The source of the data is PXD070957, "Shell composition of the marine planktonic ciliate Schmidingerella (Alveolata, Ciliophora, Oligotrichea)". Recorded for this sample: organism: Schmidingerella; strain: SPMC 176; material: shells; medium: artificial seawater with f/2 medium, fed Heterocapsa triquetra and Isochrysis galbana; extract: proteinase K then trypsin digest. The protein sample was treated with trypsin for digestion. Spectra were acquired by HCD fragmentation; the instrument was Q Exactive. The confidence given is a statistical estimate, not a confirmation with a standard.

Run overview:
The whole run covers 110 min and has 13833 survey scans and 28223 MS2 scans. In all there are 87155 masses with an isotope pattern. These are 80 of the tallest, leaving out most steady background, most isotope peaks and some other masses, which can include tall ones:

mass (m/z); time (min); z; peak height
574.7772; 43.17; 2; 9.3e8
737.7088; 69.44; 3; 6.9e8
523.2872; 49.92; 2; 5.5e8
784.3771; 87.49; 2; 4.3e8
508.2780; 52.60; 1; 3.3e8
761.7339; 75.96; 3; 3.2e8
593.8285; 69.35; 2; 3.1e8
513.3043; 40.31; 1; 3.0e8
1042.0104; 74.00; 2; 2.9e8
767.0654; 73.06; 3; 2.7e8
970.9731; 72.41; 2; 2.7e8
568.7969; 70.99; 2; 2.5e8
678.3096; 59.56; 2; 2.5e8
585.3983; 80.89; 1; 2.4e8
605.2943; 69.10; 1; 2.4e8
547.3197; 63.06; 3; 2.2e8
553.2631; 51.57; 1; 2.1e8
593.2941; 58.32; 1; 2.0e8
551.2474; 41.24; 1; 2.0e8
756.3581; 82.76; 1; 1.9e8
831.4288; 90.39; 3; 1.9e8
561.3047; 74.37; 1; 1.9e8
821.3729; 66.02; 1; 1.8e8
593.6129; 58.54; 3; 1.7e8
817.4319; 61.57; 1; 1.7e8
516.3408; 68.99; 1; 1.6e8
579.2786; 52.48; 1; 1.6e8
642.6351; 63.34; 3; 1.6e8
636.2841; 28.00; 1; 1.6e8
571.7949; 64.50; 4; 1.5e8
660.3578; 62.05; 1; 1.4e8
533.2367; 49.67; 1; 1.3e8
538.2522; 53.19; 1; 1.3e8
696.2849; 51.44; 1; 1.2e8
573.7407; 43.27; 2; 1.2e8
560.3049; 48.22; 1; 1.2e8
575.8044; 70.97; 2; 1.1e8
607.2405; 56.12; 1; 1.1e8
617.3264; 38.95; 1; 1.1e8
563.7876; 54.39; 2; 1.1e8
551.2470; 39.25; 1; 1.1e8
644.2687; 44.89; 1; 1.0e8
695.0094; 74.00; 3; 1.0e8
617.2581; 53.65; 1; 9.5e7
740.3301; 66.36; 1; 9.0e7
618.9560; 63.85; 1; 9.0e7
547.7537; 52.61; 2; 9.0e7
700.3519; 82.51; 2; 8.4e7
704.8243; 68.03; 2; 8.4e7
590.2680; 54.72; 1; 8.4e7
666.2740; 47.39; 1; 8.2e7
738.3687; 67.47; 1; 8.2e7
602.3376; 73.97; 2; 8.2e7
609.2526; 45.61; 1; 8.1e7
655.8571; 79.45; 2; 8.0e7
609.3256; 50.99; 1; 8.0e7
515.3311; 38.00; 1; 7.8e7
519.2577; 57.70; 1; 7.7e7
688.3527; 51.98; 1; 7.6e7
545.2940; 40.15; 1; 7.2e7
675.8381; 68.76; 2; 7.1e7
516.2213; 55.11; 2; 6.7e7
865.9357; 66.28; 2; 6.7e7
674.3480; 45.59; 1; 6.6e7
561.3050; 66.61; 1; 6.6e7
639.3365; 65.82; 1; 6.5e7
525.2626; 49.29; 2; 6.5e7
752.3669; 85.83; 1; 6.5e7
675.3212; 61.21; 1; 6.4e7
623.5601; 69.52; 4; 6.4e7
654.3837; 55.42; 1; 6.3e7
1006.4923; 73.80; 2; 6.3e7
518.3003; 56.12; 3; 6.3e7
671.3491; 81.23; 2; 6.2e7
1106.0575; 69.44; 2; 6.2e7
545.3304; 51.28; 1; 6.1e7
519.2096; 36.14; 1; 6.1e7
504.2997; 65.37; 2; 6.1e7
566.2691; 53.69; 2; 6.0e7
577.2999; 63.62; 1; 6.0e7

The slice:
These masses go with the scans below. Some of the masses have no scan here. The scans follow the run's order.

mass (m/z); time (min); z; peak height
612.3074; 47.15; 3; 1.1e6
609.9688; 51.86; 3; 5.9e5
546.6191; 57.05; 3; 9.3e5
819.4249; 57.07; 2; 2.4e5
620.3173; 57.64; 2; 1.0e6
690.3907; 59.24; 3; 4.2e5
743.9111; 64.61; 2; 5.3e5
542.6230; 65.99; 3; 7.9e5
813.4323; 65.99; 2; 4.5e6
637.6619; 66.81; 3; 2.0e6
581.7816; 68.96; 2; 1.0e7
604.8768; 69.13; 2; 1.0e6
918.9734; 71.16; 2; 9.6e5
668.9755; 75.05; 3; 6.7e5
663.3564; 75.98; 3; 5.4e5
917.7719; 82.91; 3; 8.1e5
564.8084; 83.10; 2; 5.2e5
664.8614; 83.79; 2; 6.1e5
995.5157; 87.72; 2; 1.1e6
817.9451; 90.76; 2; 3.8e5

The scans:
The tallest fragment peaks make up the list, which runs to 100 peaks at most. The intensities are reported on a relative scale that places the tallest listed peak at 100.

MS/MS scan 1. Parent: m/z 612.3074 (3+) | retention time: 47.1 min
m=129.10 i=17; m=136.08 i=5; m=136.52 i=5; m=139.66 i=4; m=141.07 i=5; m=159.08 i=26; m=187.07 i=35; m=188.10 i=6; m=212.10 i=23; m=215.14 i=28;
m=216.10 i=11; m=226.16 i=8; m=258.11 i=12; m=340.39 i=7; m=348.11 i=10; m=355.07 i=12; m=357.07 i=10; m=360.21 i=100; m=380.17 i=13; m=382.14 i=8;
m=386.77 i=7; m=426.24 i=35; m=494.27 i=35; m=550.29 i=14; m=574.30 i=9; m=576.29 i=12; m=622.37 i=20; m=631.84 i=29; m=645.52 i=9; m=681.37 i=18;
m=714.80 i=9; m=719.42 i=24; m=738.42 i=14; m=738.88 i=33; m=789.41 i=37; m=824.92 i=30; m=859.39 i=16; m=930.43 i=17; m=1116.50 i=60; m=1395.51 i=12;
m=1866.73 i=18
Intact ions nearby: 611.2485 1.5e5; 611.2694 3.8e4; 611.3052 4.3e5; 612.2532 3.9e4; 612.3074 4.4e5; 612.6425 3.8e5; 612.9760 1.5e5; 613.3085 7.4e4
Sequence: DAATDVASRNDPKYVGR
Probability: 0.99
Explained peaks:
* 136.08 = Y immonium
* 159.08 = a2
* 187.07 = b2
* 226.16 = PK internal
* 258.11 = b3
* 360.21 = y6++
* 494.27 = y4
* 550.29 = y15+++
* 622.37 = y5
* 631.84 = y11++
* 681.37 = y12++
* 719.42 = y6
* 738.88 = y13++
* 789.41 = y14++
* 824.92 = y15++
* 1116.50 = b11

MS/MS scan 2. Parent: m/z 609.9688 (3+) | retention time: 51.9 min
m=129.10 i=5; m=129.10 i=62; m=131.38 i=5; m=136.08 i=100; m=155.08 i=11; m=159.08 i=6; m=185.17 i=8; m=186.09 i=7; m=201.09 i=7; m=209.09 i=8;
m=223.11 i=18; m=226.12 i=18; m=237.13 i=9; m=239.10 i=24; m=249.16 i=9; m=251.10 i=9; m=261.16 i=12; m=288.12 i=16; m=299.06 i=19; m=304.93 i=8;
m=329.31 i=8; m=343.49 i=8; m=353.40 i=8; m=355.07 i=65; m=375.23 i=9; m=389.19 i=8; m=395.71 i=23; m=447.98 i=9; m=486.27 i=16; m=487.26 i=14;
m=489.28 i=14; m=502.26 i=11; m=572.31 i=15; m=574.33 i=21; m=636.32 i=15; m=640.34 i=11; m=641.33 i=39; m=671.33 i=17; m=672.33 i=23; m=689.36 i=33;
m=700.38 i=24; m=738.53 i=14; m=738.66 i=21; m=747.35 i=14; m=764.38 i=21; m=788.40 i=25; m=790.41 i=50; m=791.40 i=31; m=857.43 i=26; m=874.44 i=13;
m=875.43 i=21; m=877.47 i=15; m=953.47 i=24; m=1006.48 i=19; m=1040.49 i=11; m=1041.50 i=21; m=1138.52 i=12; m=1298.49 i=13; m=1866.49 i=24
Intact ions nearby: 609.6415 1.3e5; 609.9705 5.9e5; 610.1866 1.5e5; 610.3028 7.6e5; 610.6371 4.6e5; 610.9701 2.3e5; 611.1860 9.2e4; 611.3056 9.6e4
Sequence: KTGQ[+0.9840]APGFSYTDANKNK
Probability: 0.95
Explained peaks:
* 129.10 = y1-H2O
* 136.08 = Y immonium
* 155.08 = PG internal
* 159.08 = TG internal
* 186.09 = AN internal
* 201.09 = Q[+0.9840]A internal
* 223.11 = SY-CO internal
* 226.12 = APG internal
* 251.10 = SY internal
* 261.16 = y2
* 288.12 = TGQ[+0.9840] internal
* 389.19 = PGFS internal
* 395.71 = y7++
* 486.27 = y4-NH3
* 487.26 = b5
* 574.33 = y5
* 641.33 = b7
* 671.33 = y12++
* 672.33 = y6-NH3
* 689.36 = y6
* 788.40 = b8
* 790.41 = y7
* 857.43 = b9-H2O
* 875.43 = b9
* 953.47 = y8

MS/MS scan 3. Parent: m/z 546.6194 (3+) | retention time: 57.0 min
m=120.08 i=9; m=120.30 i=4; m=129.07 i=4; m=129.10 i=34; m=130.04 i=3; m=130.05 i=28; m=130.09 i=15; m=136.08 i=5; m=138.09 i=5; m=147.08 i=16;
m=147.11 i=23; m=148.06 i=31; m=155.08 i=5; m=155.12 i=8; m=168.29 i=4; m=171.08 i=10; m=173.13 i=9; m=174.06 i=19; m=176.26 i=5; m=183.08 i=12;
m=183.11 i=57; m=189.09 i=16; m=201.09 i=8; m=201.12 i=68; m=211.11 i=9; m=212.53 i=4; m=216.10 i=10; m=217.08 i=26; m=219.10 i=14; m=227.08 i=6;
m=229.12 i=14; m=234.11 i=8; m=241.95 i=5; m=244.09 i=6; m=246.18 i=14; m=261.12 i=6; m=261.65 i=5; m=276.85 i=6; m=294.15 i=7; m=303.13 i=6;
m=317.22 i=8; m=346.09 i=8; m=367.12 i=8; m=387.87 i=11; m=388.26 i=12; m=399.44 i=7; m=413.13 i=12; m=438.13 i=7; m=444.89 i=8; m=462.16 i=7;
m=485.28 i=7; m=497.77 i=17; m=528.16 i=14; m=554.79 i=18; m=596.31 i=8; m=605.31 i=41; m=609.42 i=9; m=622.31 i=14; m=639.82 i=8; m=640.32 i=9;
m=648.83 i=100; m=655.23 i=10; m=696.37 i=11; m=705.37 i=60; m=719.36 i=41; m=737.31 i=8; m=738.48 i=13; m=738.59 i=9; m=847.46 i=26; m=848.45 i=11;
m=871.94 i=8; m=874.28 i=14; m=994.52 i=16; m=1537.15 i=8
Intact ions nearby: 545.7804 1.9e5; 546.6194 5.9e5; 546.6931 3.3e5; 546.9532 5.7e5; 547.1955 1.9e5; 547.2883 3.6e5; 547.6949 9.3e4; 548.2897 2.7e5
Sequence: EVLSTNFKDSEAAVK
Probability: 0.99
Explained peaks:
* 120.08 = F immonium
* 129.10 = y1-H2O
* 130.09 = y1-NH3
* 147.11 = y1
* 171.08 = ST-H2O internal
* 183.08 = EA-H2O internal
* 189.09 = ST internal
* 201.09 = EA internal
* 201.12 = a2
* 211.11 = b2-H2O
* 216.10 = TN internal
* 217.08 = SE internal
* 229.12 = b2
* 246.18 = y2
* 303.13 = STN internal
* 317.22 = y3
* 388.26 = y4
* 497.77 = y9++
* 554.79 = y10++
* 596.31 = y11-H2O++
* 605.31 = y11++
* 639.82 = y12-H2O++
* 640.32 = y12-NH3++
* 648.83 = y12++
* 696.37 = y13-H2O++
* 705.37 = y13++
* 719.36 = y7
* 847.46 = y8
* 994.52 = y9

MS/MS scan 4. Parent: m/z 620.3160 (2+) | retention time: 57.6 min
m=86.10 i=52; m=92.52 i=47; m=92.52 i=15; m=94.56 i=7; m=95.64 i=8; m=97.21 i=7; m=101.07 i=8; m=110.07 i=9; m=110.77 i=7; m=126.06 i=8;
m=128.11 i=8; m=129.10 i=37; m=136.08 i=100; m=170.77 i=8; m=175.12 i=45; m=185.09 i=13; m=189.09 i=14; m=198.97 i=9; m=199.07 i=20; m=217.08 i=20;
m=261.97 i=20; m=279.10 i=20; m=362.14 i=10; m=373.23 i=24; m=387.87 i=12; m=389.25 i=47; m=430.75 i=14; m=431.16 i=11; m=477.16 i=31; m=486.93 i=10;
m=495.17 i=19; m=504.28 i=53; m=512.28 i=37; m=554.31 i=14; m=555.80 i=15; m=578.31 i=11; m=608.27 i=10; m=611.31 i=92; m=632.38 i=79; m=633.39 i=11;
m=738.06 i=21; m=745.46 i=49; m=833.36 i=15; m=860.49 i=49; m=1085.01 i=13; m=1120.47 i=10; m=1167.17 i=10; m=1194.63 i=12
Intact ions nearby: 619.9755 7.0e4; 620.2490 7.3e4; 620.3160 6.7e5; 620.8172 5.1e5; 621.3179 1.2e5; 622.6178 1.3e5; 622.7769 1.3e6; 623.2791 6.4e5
Sequence: ESYDLKDTLR
Probability: 0.99
Explained peaks:
* 86.10 = L/I immonium
* 136.08 = Y immonium
* 175.12 = y1
* 189.09 = a2
* 199.07 = b2-H2O
* 217.08 = b2
* 279.10 = YD internal
* 362.14 = b3-H2O
* 373.23 = y6++
* 389.25 = y3
* 430.75 = y7++
* 477.16 = b4-H2O
* 495.17 = b4
* 504.28 = y4
* 512.28 = y8++
* 555.80 = y9++
* 608.27 = b5
* 611.31 = precursor-H2O++
* 632.38 = y5
* 745.46 = y6
* 833.36 = b7-H2O
* 860.49 = y7

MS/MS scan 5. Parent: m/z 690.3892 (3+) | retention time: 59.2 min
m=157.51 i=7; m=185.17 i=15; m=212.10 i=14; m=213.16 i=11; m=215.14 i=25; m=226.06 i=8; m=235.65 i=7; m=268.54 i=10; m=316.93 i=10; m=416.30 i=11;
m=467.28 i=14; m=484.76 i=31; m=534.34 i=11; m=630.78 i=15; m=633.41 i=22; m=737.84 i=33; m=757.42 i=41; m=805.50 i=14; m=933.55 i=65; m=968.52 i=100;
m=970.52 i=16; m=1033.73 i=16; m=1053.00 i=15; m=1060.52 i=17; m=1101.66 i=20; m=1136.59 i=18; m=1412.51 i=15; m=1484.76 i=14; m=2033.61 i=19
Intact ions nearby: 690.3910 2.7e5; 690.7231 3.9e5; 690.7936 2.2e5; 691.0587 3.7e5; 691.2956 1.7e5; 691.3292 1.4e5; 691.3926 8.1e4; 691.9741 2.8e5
Sequence: VILAHVTAQPAPNPEDLKR
Probability: 0.90
Explained peaks:
* 185.17 = a2
* 212.10 = PN internal
* 213.16 = b2
* 416.30 = y3
* 467.28 = b9++
* 484.76 = y8++
* 534.34 = b5
* 633.41 = b6
* 757.42 = y6
* 805.50 = b8
* 933.55 = b9
* 968.52 = y8
* 1101.66 = b11
* 1136.59 = y10

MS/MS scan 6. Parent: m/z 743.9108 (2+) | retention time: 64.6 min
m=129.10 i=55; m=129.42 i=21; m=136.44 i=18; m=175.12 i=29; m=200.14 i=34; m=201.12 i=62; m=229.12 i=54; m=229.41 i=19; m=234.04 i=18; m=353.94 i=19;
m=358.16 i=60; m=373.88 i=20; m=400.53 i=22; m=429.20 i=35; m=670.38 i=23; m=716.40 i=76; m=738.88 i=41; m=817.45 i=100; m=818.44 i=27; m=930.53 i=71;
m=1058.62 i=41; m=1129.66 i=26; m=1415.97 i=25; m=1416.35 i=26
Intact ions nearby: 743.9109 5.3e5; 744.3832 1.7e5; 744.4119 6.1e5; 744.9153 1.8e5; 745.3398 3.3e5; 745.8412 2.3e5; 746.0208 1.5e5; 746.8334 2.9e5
Sequence: DLEAKLTPETLTR
Probability: 0.99
Explained peaks:
* 175.12 = y1
* 200.14 = AK internal
* 201.12 = a2
* 229.12 = b2
* 358.16 = b3
* 429.20 = b4
* 670.38 = b6
* 716.40 = y6
* 817.45 = y7
* 930.53 = y8
* 1058.62 = y9
* 1129.66 = y10

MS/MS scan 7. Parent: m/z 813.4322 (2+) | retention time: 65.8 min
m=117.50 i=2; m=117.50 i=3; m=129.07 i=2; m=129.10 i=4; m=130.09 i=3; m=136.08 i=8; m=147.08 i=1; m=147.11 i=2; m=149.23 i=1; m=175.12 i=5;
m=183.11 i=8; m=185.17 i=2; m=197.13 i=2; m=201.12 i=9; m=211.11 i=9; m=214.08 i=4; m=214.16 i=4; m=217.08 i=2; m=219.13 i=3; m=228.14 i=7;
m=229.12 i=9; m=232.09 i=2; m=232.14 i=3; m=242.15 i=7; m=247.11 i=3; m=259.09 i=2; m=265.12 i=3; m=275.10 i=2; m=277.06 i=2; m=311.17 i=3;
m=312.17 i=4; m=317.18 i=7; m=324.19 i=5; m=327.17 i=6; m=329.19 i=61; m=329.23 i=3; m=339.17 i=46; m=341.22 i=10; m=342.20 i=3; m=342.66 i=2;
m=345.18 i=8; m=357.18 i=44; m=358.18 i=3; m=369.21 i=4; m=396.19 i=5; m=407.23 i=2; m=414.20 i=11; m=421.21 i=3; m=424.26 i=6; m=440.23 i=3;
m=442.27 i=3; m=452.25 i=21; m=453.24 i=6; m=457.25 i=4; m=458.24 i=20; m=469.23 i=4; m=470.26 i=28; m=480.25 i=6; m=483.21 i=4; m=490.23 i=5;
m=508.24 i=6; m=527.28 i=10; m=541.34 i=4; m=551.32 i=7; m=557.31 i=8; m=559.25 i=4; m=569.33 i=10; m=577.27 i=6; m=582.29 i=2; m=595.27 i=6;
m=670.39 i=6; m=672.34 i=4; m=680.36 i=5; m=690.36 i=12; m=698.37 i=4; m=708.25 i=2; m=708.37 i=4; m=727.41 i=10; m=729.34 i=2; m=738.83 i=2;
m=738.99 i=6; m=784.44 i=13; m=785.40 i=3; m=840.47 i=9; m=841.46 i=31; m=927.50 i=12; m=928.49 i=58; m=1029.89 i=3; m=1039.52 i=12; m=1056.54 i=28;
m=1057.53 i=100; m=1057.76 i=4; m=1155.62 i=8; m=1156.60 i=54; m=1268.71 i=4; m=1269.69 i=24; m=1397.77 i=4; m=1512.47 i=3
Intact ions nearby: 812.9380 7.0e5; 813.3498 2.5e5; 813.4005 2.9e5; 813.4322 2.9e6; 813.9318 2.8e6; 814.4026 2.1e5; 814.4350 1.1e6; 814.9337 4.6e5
Sequence: EVGALVFDIGSYTVR
Probability: 0.85
Explained peaks:
* 129.07 = GA internal
* 136.08 = Y immonium
* 175.12 = y1
* 201.12 = a2
* 211.11 = b2-H2O
* 228.14 = VGA internal
* 229.12 = b2
* 242.15 = GAL internal
* 247.11 = YT-H2O internal
* 265.12 = YT internal
* 339.17 = b4-H2O
* 341.22 = VGAL internal
* 357.18 = b4
* 421.21 = IGSY internal
* 452.25 = b5-H2O
* 470.26 = b5
* 541.34 = a6
* 551.32 = b6-H2O
* 569.33 = b6
* 1039.52 = y9-H2O
* 1057.53 = y9
* 1156.60 = y10
* 1269.69 = y11

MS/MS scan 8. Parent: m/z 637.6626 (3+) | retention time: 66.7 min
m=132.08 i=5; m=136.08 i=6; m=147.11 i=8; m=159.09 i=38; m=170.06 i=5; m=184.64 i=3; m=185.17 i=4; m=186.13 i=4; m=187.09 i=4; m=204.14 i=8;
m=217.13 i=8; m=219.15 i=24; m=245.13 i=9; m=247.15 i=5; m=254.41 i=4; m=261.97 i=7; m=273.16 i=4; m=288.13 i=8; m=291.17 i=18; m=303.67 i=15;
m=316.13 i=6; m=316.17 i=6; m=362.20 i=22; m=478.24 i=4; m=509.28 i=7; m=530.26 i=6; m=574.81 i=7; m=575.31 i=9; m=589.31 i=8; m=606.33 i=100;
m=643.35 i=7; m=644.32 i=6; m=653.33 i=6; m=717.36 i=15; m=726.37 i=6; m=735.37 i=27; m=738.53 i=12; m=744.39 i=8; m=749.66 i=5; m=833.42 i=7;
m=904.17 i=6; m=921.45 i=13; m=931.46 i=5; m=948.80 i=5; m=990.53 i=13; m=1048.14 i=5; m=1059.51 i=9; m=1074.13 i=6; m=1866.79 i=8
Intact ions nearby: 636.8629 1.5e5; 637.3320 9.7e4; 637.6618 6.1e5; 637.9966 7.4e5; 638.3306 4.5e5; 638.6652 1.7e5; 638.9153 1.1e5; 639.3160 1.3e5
Sequence: VFKKAADETWEPFASGK
Probability: 0.99
Explained peaks:
* 147.11 = y1
* 159.09 = W immonium
* 186.13 = y2-H2O
* 204.14 = y2
* 217.13 = PF-CO internal
* 219.15 = a2
* 245.13 = PF internal
* 247.15 = b2
* 273.16 = y3-H2O
* 288.13 = TW internal
* 291.17 = y3
* 303.67 = y6++
* 316.13 = WE internal
* 316.17 = PFA internal
* 362.20 = y4
* 509.28 = y5
* 606.33 = y6
* 644.32 = b11-H2O++
* 653.33 = b11++
* 717.36 = y7-H2O
* 735.37 = y7
* 921.45 = y8
* 990.53 = b9

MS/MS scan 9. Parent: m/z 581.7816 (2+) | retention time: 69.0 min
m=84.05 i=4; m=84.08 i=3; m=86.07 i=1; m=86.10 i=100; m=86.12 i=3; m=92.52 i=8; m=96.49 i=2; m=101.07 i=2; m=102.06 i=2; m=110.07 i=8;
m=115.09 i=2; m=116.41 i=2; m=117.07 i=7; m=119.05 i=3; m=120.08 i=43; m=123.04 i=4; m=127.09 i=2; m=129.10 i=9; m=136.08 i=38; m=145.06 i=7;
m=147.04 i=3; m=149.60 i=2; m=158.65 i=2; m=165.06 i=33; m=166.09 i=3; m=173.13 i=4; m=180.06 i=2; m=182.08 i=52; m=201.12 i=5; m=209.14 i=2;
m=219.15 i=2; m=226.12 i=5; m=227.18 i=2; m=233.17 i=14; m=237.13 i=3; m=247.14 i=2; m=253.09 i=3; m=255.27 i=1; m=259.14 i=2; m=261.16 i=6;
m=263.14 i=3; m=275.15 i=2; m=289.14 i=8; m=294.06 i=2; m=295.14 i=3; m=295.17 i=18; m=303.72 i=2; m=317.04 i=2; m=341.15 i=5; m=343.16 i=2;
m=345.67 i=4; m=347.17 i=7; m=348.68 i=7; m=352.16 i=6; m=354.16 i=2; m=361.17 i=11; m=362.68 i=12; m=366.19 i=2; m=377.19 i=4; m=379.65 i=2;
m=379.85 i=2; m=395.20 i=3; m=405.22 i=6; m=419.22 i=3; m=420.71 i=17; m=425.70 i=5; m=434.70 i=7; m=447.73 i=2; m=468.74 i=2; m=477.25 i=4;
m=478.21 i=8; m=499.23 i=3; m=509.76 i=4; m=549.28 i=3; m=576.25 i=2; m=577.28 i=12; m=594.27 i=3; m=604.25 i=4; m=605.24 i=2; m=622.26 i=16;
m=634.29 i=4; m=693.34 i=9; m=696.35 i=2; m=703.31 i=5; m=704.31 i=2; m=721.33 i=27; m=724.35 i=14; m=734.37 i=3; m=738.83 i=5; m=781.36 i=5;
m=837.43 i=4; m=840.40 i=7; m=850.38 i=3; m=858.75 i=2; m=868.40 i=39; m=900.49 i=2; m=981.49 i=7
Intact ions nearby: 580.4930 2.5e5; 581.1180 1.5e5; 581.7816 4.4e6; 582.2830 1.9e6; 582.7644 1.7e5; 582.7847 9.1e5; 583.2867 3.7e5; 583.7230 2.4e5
Sequence: SGPQDHVFIY
Probability: 0.95
Explained peaks:
* 84.05 = Q-NH3 immonium
* 86.10 = L/I immonium
* 101.07 = Q immonium
* 110.07 = H immonium
* 117.07 = a2
* 120.08 = F immonium
* 136.08 = Y immonium
* 145.06 = b2
* 182.08 = y1
* 209.14 = HV-CO internal
* 219.15 = VF-CO internal
* 226.12 = PQ internal
* 233.17 = FI-CO internal
* 237.13 = HV internal
* 247.14 = VF internal
* 253.09 = DH internal
* 261.16 = FI internal
* 295.17 = y2
* 341.15 = PQD internal
* 352.16 = b4-H2O
* 361.17 = b7++
* 425.70 = b8-H2O++
* 434.70 = b8++
* 478.21 = PQDH internal
* 499.23 = DHVF internal
* 509.76 = y8++
* 577.28 = PQDHV internal
* 594.27 = a6
* 604.25 = b6-H2O
* 622.26 = b6
* 693.34 = a7
* 703.31 = b7-H2O
* 704.31 = b7-NH3
* 721.33 = b7
* 724.35 = PQDHVF internal
* 840.40 = a8
* 850.38 = b8-H2O
* 868.40 = b8
* 981.49 = b9

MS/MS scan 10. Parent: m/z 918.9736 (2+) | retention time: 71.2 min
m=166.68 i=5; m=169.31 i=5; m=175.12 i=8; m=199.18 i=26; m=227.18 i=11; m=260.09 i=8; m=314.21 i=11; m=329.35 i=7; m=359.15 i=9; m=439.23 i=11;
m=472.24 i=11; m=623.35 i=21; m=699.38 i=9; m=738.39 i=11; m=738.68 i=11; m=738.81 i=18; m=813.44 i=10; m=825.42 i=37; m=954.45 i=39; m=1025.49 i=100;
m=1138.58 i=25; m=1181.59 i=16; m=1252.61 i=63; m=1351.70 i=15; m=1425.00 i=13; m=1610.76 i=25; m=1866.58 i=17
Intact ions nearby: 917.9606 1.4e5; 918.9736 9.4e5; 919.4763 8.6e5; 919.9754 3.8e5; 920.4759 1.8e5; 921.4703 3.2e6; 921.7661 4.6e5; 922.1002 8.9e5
Sequence: ILSGDVNLAESDLAYTR
Probability: 0.99
Explained peaks:
* 175.12 = y1
* 199.18 = a2
* 227.18 = b2
* 260.09 = SGD internal
* 314.21 = b3
* 359.15 = SGDV internal
* 439.23 = y3
* 623.35 = y5
* 699.38 = b7
* 825.42 = y7
* 954.45 = y8
* 1025.49 = y9
* 1138.58 = y10
* 1252.61 = y11
* 1351.70 = y12
* 1610.76 = y15

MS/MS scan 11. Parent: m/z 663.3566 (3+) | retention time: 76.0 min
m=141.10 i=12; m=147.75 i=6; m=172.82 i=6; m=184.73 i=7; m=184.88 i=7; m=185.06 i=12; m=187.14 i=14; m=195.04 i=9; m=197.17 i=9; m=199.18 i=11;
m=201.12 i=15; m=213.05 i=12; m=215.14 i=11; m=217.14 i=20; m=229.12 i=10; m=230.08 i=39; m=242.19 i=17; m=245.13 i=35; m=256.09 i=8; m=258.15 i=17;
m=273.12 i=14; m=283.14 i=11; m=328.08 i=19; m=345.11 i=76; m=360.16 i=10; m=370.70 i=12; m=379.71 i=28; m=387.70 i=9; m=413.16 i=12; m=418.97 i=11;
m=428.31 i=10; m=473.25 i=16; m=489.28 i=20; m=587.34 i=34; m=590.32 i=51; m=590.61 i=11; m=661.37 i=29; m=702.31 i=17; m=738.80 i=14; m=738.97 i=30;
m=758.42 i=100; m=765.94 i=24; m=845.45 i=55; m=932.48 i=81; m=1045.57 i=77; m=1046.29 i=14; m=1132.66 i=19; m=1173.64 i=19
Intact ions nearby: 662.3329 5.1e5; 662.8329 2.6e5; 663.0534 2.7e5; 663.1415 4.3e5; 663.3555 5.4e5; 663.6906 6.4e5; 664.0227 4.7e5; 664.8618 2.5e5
Sequence: DNDIMLIKLSSPATLNSR
Probability: 0.99
Explained peaks:
* 187.14 = TL-CO internal
* 201.12 = LS internal
* 213.05 = b2-NH3
* 215.14 = TL internal
* 217.14 = IM-CO internal
* 229.12 = DI internal
* 230.08 = b2
* 242.19 = IK internal
* 245.13 = IM internal
* 328.08 = b3-NH3
* 345.11 = b3
* 360.16 = DIM internal
* 370.70 = y7-H2O++
* 379.71 = y7++
* 489.28 = y4
* 587.34 = y11++
* 590.32 = y5
* 661.37 = y6
* 702.31 = b6
* 758.42 = y7
* 765.94 = y14++
* 845.45 = y8
* 932.48 = y9
* 1045.57 = y10
* 1173.64 = y11

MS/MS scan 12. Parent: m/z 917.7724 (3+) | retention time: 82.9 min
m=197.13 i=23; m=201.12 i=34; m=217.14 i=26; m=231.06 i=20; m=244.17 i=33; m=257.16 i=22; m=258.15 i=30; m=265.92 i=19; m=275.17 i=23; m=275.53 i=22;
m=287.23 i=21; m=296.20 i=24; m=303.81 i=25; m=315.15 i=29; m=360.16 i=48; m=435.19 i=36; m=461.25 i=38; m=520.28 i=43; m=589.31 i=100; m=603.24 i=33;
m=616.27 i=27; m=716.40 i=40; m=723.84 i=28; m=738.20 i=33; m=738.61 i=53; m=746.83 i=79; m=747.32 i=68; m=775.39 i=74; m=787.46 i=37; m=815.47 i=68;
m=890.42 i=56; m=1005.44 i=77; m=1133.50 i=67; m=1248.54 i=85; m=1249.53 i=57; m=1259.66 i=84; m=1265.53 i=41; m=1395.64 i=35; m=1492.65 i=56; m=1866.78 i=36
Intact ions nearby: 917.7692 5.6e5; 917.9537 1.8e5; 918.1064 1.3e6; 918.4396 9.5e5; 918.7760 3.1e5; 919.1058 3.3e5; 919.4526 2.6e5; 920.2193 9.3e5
Sequence: IKDYPVVSIEDPFDQDDWGAWQK
Probability: 0.99
Explained peaks:
* 197.13 = PV internal
* 201.12 = SI internal
* 257.16 = y2-H2O
* 258.15 = y2-NH3
* 275.17 = y2
* 296.20 = PVV internal
* 315.15 = WQ internal
* 360.16 = DPF internal
* 461.25 = y3
* 520.28 = b4
* 589.31 = y5
* 603.24 = PFDQD internal
* 716.40 = b6
* 746.83 = y12++
* 775.39 = y6
* 815.47 = b7
* 890.42 = y7
* 1005.44 = y8
* 1133.50 = y9
* 1248.54 = y10
* 1259.66 = b11
* 1492.65 = y12

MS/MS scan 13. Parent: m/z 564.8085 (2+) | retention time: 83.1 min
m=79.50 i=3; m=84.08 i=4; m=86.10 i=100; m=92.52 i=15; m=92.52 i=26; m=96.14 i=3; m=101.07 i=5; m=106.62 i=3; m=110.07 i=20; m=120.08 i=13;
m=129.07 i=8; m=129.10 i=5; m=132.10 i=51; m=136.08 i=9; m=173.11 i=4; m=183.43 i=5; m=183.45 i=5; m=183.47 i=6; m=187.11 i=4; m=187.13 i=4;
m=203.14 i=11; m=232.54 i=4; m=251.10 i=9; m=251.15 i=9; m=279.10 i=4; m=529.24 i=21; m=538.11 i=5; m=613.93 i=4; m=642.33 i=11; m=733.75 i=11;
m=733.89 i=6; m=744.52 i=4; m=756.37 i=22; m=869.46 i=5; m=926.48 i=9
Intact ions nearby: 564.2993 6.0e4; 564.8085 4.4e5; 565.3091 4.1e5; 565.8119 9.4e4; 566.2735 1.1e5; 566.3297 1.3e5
Sequence: DYIHINIGAL
Probability: 0.99
Explained peaks:
* 86.10 = L/I immonium
* 101.07 = GA-CO internal
* 110.07 = H immonium
* 129.07 = GA internal
* 132.10 = y1
* 136.08 = Y immonium
* 203.14 = y2
* 251.10 = a2
* 251.15 = IH internal
* 279.10 = b2
* 529.24 = b4
* 642.33 = b5
* 756.37 = b6
* 869.46 = b7
* 926.48 = b8

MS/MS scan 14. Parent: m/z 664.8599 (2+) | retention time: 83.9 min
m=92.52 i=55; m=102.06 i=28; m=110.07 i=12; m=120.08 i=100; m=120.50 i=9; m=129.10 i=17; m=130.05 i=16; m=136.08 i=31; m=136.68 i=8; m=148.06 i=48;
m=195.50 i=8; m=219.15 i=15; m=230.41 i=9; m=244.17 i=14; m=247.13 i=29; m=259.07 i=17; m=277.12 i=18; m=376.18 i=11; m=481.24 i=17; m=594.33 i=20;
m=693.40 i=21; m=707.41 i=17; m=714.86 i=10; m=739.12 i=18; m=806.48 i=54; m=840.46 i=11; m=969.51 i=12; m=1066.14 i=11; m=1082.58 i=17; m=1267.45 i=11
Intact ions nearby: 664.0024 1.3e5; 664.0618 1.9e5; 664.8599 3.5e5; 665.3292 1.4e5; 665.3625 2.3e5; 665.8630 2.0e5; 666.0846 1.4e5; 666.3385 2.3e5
Sequence: IPPNATLVFEVE
Probability: 0.90
Explained peaks:
* 102.06 = E immonium
* 120.08 = F immonium
* 130.05 = y1-H2O
* 148.06 = y1
* 247.13 = y2
* 277.12 = FE internal
* 376.18 = VFE internal
* 481.24 = PPNAT internal
* 594.33 = b6
* 707.41 = b7
* 806.48 = b8
* 1082.58 = b10

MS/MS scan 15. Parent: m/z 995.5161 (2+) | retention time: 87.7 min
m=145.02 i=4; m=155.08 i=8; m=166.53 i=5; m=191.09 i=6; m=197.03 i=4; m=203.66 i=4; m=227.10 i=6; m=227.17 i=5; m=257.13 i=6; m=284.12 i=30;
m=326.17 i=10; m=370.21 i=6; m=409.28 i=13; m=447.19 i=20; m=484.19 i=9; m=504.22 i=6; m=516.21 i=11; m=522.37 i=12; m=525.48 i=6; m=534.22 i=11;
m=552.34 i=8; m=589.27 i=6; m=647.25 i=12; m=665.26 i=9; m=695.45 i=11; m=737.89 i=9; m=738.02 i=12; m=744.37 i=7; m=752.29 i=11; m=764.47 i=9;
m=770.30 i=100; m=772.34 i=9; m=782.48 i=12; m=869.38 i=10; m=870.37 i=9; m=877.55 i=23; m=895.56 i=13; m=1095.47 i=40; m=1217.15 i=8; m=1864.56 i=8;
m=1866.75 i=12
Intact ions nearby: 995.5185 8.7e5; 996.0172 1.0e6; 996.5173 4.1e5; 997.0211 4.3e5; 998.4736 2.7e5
Sequence: LLLQQVSLPEVPGEYSMS
Probability: 0.90
Explained peaks:
* 155.08 = PG internal
* 227.10 = PE internal
* 227.17 = b2
* 257.13 = QQ internal
* 284.12 = PGE internal
* 326.17 = PEV internal
* 370.21 = LQQ internal
* 447.19 = PGEY internal
* 534.22 = PGEYS internal
* 695.45 = b6
* 752.29 = y7-H2O
* 764.47 = b7-H2O
* 770.30 = y7
* 782.48 = b7
* 869.38 = y8
* 877.55 = b8-H2O
* 895.56 = b8
* 1095.47 = y10

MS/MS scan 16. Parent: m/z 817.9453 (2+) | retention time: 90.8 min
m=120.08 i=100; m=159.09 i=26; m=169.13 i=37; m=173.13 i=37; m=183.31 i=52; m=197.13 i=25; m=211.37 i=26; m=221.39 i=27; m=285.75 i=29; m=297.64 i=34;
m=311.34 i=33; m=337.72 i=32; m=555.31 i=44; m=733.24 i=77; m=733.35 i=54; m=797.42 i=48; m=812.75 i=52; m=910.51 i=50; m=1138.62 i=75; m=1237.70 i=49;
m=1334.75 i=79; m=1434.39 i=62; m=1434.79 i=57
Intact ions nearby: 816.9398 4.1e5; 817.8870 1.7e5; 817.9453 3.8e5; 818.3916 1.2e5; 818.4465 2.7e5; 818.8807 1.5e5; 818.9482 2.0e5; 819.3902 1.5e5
Sequence: VSNPVDILTYVTWK
Probability: 0.90
Explained peaks:
* 159.09 = W immonium
* 797.42 = y6
* 910.51 = y7
* 1138.62 = y9
* 1237.70 = y10
* 1334.75 = y11

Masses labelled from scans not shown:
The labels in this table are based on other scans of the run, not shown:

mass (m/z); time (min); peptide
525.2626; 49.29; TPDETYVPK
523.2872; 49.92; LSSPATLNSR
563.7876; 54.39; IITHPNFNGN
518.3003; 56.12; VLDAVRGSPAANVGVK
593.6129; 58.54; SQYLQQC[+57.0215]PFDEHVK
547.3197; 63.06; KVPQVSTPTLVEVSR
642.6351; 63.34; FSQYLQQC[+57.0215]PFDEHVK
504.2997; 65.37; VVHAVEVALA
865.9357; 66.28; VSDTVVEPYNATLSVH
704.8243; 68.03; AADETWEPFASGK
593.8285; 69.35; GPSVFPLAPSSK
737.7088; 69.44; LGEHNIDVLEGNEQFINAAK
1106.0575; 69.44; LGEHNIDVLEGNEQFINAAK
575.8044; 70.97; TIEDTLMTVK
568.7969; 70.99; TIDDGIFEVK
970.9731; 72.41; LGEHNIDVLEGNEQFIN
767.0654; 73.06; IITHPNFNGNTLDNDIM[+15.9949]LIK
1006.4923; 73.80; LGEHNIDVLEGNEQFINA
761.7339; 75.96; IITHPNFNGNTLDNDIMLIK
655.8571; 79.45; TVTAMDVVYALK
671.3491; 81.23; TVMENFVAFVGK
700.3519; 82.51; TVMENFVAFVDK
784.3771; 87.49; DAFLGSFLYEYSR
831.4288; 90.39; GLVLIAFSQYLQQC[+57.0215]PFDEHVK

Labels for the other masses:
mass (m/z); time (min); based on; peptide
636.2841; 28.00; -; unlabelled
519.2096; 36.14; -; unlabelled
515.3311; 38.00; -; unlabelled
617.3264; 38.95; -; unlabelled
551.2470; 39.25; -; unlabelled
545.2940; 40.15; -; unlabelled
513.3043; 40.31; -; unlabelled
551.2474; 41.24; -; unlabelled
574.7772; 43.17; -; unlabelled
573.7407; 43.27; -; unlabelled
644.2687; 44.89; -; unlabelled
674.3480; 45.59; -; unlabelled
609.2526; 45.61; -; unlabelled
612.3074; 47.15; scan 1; DAATDVASRNDPKYVGR
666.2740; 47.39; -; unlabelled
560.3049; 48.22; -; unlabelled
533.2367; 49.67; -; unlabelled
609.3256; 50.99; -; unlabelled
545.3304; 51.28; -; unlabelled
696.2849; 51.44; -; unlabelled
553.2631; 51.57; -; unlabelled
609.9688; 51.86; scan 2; KTGQ[+0.9840]APGFSYTDANKNK
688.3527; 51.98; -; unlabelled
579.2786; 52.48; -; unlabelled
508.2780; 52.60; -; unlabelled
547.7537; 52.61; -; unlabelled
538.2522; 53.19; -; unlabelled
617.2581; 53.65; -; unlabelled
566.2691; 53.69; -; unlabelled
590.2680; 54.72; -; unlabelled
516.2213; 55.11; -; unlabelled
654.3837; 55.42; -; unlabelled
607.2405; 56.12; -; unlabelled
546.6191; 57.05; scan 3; EVLSTNFKDSEAAVK
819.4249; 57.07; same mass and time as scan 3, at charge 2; EVLSTNFKDSEAAVK
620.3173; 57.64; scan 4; ESYDLKDTLR
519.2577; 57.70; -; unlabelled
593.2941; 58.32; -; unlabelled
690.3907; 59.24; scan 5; VILAHVTAQPAPNPEDLKR
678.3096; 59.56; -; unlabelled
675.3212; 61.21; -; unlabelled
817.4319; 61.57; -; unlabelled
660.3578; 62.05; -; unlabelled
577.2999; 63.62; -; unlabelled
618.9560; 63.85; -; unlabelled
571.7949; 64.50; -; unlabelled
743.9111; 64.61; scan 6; DLEAKLTPETLTR
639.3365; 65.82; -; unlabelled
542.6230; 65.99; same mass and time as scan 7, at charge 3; EVGALVFDIGSYTVR
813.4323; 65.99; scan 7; EVGALVFDIGSYTVR
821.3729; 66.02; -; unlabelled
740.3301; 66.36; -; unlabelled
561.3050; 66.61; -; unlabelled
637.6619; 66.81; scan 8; VFKKAADETWEPFASGK
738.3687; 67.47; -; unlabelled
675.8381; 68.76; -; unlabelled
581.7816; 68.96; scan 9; SGPQDHVFIY
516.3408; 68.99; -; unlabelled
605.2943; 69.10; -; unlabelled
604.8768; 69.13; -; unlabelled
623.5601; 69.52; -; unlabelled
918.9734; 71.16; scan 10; ILSGDVNLAESDLAYTR
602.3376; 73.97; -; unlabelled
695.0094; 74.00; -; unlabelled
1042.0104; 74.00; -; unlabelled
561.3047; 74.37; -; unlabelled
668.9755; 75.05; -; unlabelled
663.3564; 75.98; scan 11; DNDIMLIKLSSPATLNSR
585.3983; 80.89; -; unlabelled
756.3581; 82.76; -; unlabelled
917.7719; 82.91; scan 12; IKDYPVVSIEDPFDQDDWGAWQK
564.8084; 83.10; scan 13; DYIHINIGAL
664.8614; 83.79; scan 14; IPPNATLVFEVE
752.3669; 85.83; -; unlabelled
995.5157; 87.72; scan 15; LLLQQVSLPEVPGEYSMS
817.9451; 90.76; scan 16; VSNPVDILTYVTWK